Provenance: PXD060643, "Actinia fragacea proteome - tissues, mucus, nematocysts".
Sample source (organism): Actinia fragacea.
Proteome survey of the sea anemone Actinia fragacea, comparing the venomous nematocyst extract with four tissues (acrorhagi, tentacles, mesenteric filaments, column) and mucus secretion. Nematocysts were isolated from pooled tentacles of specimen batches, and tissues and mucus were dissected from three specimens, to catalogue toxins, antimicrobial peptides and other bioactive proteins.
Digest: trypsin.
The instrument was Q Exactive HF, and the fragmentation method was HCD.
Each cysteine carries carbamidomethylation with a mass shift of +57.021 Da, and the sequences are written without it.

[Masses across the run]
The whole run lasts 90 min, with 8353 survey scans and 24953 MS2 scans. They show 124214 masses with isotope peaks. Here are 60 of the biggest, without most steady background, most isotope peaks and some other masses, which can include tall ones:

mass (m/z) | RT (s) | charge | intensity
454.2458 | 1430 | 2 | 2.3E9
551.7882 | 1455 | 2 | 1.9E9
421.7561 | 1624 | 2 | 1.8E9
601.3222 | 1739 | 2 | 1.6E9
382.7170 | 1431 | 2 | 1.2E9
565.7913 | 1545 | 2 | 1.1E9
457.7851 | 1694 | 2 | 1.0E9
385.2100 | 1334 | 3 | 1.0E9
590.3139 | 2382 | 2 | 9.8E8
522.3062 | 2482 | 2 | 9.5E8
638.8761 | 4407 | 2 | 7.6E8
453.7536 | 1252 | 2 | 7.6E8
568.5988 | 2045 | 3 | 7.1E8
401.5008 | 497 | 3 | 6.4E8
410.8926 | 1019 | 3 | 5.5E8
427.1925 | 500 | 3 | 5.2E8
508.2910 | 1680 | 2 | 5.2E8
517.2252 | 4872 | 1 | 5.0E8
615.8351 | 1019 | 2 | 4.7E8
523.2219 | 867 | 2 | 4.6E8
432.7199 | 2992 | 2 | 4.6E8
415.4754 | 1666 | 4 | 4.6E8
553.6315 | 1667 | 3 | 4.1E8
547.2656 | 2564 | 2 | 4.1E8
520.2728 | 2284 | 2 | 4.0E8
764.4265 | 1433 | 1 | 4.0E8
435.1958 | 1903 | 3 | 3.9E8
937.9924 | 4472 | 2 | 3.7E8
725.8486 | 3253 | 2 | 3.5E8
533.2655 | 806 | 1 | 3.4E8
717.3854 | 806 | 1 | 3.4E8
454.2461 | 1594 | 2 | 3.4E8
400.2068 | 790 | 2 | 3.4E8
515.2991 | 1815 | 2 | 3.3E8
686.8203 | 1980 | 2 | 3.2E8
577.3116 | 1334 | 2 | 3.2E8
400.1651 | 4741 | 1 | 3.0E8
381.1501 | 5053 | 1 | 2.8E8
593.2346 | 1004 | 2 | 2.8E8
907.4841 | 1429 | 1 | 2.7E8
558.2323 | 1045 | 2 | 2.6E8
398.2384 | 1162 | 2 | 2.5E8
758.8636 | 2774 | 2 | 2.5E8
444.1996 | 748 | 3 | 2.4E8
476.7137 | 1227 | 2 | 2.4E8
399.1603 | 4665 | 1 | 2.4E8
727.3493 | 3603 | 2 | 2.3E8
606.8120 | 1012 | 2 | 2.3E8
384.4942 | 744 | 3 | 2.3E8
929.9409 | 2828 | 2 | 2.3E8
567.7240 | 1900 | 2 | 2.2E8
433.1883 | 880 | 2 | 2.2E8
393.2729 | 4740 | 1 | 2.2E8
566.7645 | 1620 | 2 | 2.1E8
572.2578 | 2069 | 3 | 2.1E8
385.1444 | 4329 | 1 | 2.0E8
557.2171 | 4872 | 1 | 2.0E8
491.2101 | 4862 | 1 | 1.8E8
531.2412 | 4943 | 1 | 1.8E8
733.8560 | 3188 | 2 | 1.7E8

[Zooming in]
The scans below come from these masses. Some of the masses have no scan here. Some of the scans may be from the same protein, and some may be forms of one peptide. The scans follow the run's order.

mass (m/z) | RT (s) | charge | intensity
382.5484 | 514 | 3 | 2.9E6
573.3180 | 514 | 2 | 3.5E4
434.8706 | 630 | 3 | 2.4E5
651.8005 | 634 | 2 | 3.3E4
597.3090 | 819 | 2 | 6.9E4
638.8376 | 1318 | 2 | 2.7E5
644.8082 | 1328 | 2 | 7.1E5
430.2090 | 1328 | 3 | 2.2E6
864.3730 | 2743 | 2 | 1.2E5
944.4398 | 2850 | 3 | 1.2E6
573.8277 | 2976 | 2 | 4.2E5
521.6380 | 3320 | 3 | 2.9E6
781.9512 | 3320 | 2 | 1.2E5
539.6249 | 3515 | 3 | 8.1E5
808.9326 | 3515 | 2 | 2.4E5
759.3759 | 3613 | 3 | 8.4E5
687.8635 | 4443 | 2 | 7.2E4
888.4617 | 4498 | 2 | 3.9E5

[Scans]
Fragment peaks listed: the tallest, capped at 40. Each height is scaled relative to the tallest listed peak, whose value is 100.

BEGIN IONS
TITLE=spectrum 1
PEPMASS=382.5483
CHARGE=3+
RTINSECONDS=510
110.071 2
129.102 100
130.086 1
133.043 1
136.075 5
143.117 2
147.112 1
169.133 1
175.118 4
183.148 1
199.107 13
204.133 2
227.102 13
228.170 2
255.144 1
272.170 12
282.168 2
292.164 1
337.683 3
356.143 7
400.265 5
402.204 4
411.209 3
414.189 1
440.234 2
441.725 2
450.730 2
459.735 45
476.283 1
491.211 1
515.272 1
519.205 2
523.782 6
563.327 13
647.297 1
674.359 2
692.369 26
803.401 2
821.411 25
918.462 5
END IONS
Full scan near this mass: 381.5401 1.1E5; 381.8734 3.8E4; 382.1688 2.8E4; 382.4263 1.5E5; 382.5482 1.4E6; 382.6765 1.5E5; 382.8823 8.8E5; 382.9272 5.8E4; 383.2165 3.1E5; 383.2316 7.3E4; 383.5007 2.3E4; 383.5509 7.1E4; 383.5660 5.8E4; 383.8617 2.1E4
Matches:
- VKPEEYKPR, 99%
From: Gelsolin-like protein 1 isoform X1 (LOC116300252, A0A6P8IE70, Actinia tenebrosa)
Peaks accounted for: 175.118 -> y1, 272.170 -> y2, 400.265 -> y3, 563.327 -> y4, 282.168 -> y4++, 692.369 -> y5, 821.411 -> y6, 411.209 -> y6++, 918.462 -> y7, 459.735 -> y7++, 523.782 -> y8++, 228.170 -> b2, 255.144 -> y2-NH3, 674.359 -> y5-H2O, 337.683 -> y5-H2O++, 803.401 -> y6-H2O, 402.204 -> y6-H2O++, 450.730 -> y7-H2O++, 515.272 -> y8-NH3++, 199.107 -> int PE-CO, 227.102 -> int PE, 292.164 -> int YK, 356.143 -> int PEE, 519.205 -> int PEEY, 647.297 -> int PEEYK, 136.075 -> Y immonium

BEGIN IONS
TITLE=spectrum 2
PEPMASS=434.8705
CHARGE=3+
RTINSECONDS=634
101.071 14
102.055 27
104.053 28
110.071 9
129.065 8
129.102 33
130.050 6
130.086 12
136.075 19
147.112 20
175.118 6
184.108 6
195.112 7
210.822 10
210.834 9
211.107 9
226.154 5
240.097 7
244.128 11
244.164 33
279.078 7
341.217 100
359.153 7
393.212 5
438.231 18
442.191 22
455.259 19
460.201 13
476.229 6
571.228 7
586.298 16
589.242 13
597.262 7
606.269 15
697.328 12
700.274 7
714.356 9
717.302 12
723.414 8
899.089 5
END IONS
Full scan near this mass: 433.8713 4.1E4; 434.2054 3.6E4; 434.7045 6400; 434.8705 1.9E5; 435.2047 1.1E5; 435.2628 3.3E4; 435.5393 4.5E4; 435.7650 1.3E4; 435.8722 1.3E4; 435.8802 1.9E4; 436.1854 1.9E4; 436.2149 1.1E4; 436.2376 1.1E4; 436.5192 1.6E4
Matches:
- KDDTEQMNPPK, 99%
From: Myosin heavy chain, striated muscle-like isoform X1 (LOC116299520, A0A6P8IE54, Actinia tenebrosa)
Peaks accounted for: 147.112 -> y1, 244.164 -> y2, 341.217 -> y3, 455.259 -> y4, 586.298 -> y5, 714.356 -> y6, 244.128 -> b2, 359.153 -> b3, 460.201 -> b4, 589.242 -> b5, 717.302 -> b6, 129.102 -> y1-H2O, 130.086 -> y1-NH3, 226.154 -> y2-H2O, 438.231 -> y4-NH3, 697.328 -> y6-NH3, 442.191 -> b4-H2O, 571.228 -> b5-H2O, 700.274 -> b6-NH3, 195.112 -> int PP, 101.071 -> Q immonium, 102.055 -> E immonium, 104.053 -> M immonium

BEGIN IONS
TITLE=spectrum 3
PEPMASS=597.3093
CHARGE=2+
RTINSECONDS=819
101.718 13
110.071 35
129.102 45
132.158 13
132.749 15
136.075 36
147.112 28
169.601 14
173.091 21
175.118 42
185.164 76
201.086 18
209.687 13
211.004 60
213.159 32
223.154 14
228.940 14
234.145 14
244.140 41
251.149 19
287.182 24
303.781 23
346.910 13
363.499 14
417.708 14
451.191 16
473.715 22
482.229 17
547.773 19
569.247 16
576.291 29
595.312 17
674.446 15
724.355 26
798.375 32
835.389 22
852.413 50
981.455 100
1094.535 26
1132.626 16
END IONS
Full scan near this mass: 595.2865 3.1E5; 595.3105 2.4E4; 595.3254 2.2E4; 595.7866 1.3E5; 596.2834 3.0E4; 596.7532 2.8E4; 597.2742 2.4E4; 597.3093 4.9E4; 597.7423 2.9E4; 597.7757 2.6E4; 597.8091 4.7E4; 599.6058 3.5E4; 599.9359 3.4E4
Matches:
- VLEQEEYKR, 99%
From: Myosin heavy chain, striated muscle-like isoform X1 (LOC116299520, A0A6P8IE54, Actinia tenebrosa)
Peaks accounted for: 175.118 -> y1, 595.312 -> y4, 724.355 -> y5, 852.413 -> y6, 981.455 -> y7, 1094.535 -> y8, 547.773 -> y8++, 213.159 -> b2, 835.389 -> y6-NH3, 417.708 -> y6-H2O++, 482.229 -> y7-H2O++, 185.164 -> a2, 136.075 -> Y immonium

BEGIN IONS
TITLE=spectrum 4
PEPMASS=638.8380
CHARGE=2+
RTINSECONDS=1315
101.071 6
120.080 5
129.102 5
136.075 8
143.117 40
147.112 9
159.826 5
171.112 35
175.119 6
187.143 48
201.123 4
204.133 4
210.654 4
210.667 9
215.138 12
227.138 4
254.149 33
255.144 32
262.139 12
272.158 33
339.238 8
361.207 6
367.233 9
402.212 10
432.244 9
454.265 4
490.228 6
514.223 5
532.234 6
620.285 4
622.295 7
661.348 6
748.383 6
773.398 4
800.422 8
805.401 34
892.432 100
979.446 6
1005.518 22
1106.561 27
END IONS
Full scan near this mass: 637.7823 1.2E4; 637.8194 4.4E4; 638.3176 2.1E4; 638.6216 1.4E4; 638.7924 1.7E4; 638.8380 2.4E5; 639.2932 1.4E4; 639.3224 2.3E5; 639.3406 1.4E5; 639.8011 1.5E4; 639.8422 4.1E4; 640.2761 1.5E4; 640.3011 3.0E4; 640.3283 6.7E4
Matches:
- SAIISTMFAAHK, 90%
From: calcium/calmodulin-dependent protein kinase (LOC116292797, A0A6P8HM00, Actinia tenebrosa)
Peaks accounted for: 147.112 -> y1, 805.401 -> y7, 892.432 -> y8, 1005.518 -> y9, 272.158 -> b3, 129.102 -> y1-H2O, 254.149 -> b3-H2O, 367.233 -> b4-H2O, 454.265 -> b5-H2O, 201.123 -> int IS, 120.080 -> F immonium

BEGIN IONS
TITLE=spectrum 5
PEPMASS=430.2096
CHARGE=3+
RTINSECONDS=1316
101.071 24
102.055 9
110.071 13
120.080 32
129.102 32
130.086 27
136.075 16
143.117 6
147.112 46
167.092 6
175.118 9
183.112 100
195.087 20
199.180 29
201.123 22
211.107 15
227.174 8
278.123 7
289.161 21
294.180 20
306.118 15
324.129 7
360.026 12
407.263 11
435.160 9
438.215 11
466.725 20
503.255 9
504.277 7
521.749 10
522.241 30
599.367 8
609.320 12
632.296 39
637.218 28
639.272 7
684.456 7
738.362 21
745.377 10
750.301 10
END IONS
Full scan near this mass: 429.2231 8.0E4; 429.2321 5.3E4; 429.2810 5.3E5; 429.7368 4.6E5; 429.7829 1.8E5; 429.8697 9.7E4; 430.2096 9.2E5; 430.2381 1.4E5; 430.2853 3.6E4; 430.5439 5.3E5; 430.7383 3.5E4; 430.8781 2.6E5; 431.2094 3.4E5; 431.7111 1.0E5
Matches:
- EVQGHESDLFK, 99%
From: Gelsolin-like protein 1 isoform X1 (LOC116300252, A0A6P8IE70, Actinia tenebrosa)
Peaks accounted for: 147.112 -> y1, 294.180 -> y2, 407.263 -> y3, 609.320 -> y5, 738.362 -> y6, 438.215 -> y7++, 466.725 -> y8++, 129.102 -> y1-H2O, 130.086 -> y1-NH3, 504.277 -> y4-H2O, 521.749 -> y9-H2O++, 522.241 -> y9-NH3++, 211.107 -> b2-H2O, 750.301 -> b7-NH3, 102.055 -> a1, 201.123 -> a2, 167.092 -> int GH-CO, 195.087 -> int GH, 306.118 -> int GHE-H2O, 324.129 -> int GHE, 101.071 -> Q immonium, 110.071 -> H immonium, 120.080 -> F immonium

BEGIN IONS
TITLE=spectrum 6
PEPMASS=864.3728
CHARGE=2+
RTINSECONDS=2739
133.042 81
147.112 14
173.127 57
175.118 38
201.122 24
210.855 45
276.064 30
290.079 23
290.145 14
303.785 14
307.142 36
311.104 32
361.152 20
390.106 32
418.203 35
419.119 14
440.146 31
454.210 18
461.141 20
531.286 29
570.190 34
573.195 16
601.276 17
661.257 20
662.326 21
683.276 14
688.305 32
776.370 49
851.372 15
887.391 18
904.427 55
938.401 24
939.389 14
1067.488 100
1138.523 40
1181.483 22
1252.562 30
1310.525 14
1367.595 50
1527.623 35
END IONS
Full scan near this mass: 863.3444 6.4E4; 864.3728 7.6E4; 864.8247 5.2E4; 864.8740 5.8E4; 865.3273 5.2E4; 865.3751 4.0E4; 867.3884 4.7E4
Matches:
- SICDNAYQNMLQDR, 99%
From: Myosin heavy chain, striated muscle-like isoform X1 (LOC116299520, A0A6P8IE54, Actinia tenebrosa)
Peaks accounted for: 175.118 -> y1, 290.145 -> y2, 418.203 -> y3, 531.286 -> y4, 662.326 -> y5, 776.370 -> y6, 904.427 -> y7, 1067.488 -> y8, 1138.523 -> y9, 1252.562 -> y10, 1367.595 -> y11, 1527.623 -> y12, 201.122 -> b2, 361.152 -> b3, 661.257 -> b6, 887.391 -> y7-NH3, 573.195 -> b5-NH3, 173.127 -> a2, 276.064 -> int CD, 390.106 -> int CDN, 461.141 -> int CDNA, 133.042 -> C(cam) immonium

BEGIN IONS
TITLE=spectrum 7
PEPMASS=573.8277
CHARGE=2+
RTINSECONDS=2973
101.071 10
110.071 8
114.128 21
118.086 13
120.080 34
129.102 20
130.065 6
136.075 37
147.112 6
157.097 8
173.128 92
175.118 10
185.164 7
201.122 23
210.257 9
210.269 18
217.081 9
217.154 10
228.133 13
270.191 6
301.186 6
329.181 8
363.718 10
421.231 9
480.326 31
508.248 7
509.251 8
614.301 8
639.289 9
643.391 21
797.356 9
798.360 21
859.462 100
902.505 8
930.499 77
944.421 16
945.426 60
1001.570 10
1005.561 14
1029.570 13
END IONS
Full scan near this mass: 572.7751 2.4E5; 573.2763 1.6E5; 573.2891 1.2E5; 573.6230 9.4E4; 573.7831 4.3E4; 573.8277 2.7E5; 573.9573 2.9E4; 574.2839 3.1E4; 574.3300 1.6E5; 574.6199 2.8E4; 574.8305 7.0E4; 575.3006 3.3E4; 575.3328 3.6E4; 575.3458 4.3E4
Matches:
- RLPIYTDAVV, 99%
From: Myosin heavy chain, striated muscle-like isoform X1 (LOC116299520, A0A6P8IE54, Actinia tenebrosa)
Peaks accounted for: 118.086 -> y1, 217.154 -> y2, 270.191 -> b2, 480.326 -> b4, 643.391 -> b5, 859.462 -> b7, 930.499 -> b8, 1029.570 -> b9, 363.718 -> b6-H2O++, 421.231 -> b7-H2O++, 902.505 -> a8, 1001.570 -> a9, 217.081 -> int TD, 136.075 -> Y immonium

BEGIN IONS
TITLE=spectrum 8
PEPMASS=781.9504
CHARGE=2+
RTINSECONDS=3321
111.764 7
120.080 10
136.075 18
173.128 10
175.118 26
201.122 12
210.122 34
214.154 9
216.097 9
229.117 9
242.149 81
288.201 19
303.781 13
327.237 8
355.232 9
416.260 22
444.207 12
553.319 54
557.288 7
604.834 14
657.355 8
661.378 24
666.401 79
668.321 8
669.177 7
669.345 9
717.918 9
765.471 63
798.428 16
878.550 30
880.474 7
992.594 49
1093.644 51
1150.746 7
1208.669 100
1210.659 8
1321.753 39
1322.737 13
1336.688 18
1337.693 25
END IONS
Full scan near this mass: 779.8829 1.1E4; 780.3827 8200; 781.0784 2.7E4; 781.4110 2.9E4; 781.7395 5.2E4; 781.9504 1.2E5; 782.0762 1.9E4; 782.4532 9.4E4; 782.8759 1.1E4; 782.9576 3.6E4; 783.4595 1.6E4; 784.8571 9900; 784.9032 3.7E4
Matches:
- AGIIDTNLVLHQLR, 99%
From: Myosin heavy chain, striated muscle-like isoform X1 (LOC116299520, A0A6P8IE54, Actinia tenebrosa)
Peaks accounted for: 175.118 -> y1, 288.201 -> y2, 416.260 -> y3, 553.319 -> y4, 666.401 -> y5, 765.471 -> y6, 878.550 -> y7, 992.594 -> y8, 1093.644 -> y9, 1208.669 -> y10, 604.834 -> y10++, 1321.753 -> y11, 661.378 -> y11++, 717.918 -> y12++, 242.149 -> b3, 355.232 -> b4, 798.428 -> b8, 668.321 -> b7-NH3, 880.474 -> b9-NH3, 214.154 -> a3, 327.237 -> a4, 201.122 -> int ID-CO, 216.097 -> int TN, 229.117 -> int ID, 444.207 -> int IDTN

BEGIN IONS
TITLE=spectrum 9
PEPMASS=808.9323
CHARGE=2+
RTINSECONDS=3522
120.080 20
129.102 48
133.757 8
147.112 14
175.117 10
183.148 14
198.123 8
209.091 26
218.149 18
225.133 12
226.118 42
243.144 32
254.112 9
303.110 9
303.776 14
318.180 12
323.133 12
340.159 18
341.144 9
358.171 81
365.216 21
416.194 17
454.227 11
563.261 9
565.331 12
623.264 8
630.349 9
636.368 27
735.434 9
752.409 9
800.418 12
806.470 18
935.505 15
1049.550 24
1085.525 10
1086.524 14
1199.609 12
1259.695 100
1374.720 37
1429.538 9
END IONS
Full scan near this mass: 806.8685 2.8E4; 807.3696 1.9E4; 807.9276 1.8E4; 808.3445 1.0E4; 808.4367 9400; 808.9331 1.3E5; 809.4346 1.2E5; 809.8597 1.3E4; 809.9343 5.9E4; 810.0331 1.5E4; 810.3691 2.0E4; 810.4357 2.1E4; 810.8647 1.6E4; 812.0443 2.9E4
Matches:
- NKDPINEAVASIFAK, 99%
From: Myosin heavy chain, striated muscle-like isoform X1 (LOC116299520, A0A6P8IE54, Actinia tenebrosa)
Peaks accounted for: 147.112 -> y1, 218.149 -> y2, 365.216 -> y3, 565.331 -> y5, 636.368 -> y6, 735.434 -> y7, 806.470 -> y8, 935.505 -> y9, 1049.550 -> y10, 1259.695 -> y12, 630.349 -> y12++, 1374.720 -> y13, 243.144 -> b2, 358.171 -> b3, 129.102 -> y1-H2O, 225.133 -> b2-H2O, 226.118 -> b2-NH3, 340.159 -> b3-H2O, 341.144 -> b3-NH3, 800.418 -> prec-NH3++, 454.227 -> int PINE, 120.080 -> F immonium

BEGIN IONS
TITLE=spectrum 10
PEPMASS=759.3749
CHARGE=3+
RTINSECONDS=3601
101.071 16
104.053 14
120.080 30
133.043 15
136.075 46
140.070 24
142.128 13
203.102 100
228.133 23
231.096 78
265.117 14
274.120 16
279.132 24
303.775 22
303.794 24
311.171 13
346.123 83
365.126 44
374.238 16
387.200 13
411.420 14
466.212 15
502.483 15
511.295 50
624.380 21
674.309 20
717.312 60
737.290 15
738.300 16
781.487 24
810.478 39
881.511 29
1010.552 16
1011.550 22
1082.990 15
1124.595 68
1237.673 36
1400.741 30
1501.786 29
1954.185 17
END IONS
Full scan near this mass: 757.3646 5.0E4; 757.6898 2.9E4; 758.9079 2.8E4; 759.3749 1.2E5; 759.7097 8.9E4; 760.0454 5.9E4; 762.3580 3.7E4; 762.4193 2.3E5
Matches:
- TEDMANLTYLNEASVIHNLK, 99%
From: Myosin heavy chain, striated muscle-like isoform X1 (LOC116299520, A0A6P8IE54, Actinia tenebrosa)
Peaks accounted for: 374.238 -> y3, 511.295 -> y4, 624.380 -> y5, 810.478 -> y7, 881.511 -> y8, 1010.552 -> y9, 1124.595 -> y10, 1237.673 -> y11, 1400.741 -> y12, 1501.786 -> y13, 231.096 -> b2, 346.123 -> b3, 203.102 -> a2, 228.133 -> int NL, 265.117 -> int TY, 104.053 -> M immonium, 136.075 -> Y immonium

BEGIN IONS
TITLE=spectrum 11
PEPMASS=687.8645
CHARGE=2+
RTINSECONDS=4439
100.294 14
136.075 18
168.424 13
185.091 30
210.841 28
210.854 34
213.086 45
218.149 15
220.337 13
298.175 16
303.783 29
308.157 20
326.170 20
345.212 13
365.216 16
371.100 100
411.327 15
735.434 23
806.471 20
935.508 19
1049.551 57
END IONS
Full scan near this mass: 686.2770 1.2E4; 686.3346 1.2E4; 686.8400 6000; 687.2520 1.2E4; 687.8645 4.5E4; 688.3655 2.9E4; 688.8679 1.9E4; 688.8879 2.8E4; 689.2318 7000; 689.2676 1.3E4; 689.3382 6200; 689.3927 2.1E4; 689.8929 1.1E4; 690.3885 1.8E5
Relative to scan 9, this peptide measures about 242.14 Da lighter. Recurring here: scan 9's y2, y3, y7, y8, y9 and y10.
Matches:
- DPINEAVASIFAK, 99%
From: Myosin heavy chain, striated muscle-like isoform X1 (LOC116299520, A0A6P8IE54, Actinia tenebrosa)
Peaks accounted for: 218.149 -> y2, 365.216 -> y3, 735.434 -> y7, 806.471 -> y8, 935.508 -> y9, 1049.551 -> y10, 213.086 -> b2, 326.170 -> b3, 308.157 -> b3-H2O, 185.091 -> a2, 298.175 -> a3

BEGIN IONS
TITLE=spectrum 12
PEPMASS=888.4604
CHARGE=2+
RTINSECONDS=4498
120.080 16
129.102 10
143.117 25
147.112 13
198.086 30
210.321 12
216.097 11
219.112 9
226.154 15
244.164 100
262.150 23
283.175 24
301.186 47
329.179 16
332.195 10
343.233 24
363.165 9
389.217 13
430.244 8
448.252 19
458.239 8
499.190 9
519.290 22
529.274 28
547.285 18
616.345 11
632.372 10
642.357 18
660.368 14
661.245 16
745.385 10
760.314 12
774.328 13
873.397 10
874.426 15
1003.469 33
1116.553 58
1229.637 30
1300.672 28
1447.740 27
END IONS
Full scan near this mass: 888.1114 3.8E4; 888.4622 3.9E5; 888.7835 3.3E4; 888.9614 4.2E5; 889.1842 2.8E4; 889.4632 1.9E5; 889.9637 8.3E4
Matches:
- GTGIFAILEEECIVPK, 99%
From: Myosin heavy chain, striated muscle-like isoform X1 (LOC116299520, A0A6P8IE54, Actinia tenebrosa)
Peaks accounted for: 147.112 -> y1, 244.164 -> y2, 343.233 -> y3, 616.345 -> y5, 745.385 -> y6, 874.426 -> y7, 1003.469 -> y8, 1116.553 -> y9, 1229.637 -> y10, 1300.672 -> y11, 1447.740 -> y12, 216.097 -> b3, 329.179 -> b4, 547.285 -> b6, 660.368 -> b7, 129.102 -> y1-H2O, 226.154 -> y2-H2O, 198.086 -> b3-H2O, 458.239 -> b5-H2O, 529.274 -> b6-H2O, 642.357 -> b7-H2O, 301.186 -> a4, 519.290 -> a6, 632.372 -> a7, 219.112 -> int FA, 332.195 -> int IFA, 389.217 -> int GIFA, 120.080 -> F immonium

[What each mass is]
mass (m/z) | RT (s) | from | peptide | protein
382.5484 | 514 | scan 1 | VKPEEYKPR | Gelsolin-like protein 1 isoform X1 (A0A6P8IE70)
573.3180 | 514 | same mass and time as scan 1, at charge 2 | VKPEEYKPR | Gelsolin-like protein 1 isoform X1 (A0A6P8IE70)
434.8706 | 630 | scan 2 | KDDTEQMNPPK | Myosin heavy chain, striated muscle-like isoform X1 (A0A6P8IE54)
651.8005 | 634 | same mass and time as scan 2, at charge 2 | KDDTEQMNPPK | Myosin heavy chain, striated muscle-like isoform X1 (A0A6P8IE54)
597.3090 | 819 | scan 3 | VLEQEEYKR | Myosin heavy chain, striated muscle-like isoform X1 (A0A6P8IE54)
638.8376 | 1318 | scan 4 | SAIISTMFAAHK | calcium/calmodulin-dependent protein kinase (A0A6P8HM00)
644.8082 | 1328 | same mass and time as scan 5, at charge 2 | EVQGHESDLFK | Gelsolin-like protein 1 isoform X1 (A0A6P8IE70)
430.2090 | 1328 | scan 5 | EVQGHESDLFK | Gelsolin-like protein 1 isoform X1 (A0A6P8IE70)
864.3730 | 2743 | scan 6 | SICDNAYQNMLQDR | Myosin heavy chain, striated muscle-like isoform X1 (A0A6P8IE54)
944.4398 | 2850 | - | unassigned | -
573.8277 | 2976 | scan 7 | RLPIYTDAVV | Myosin heavy chain, striated muscle-like isoform X1 (A0A6P8IE54)
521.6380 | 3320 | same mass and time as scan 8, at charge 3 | AGIIDTNLVLHQLR | Myosin heavy chain, striated muscle-like isoform X1 (A0A6P8IE54)
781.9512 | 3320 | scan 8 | AGIIDTNLVLHQLR | Myosin heavy chain, striated muscle-like isoform X1 (A0A6P8IE54)
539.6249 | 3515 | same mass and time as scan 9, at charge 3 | NKDPINEAVASIFAK | Myosin heavy chain, striated muscle-like isoform X1 (A0A6P8IE54)
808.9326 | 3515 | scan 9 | NKDPINEAVASIFAK | Myosin heavy chain, striated muscle-like isoform X1 (A0A6P8IE54)
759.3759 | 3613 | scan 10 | TEDMANLTYLNEASVIHNLK | Myosin heavy chain, striated muscle-like isoform X1 (A0A6P8IE54)
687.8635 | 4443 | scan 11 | DPINEAVASIFAK | Myosin heavy chain, striated muscle-like isoform X1 (A0A6P8IE54)
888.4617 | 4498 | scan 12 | GTGIFAILEEECIVPK | Myosin heavy chain, striated muscle-like isoform X1 (A0A6P8IE54)

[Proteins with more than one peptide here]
- Scans 1 and 5: 2 peptides of Gelsolin-like protein 1 isoform X1 (LOC116300252, A0A6P8IE70, Actinia tenebrosa). These scans cover residues 130-140 and 160-168 of its 369 residues.
- Scans 2, 3, 6, 7, 8, 9, 10, 11 and 12: 9 peptides of Myosin heavy chain, striated muscle-like isoform X1 (LOC116299520, A0A6P8IE54, Actinia tenebrosa). These scans cover residues 68-78, 82-101, 125-134, 151-164, 492-500, 525-540, 596-610 and 672-685 of its 1948 residues.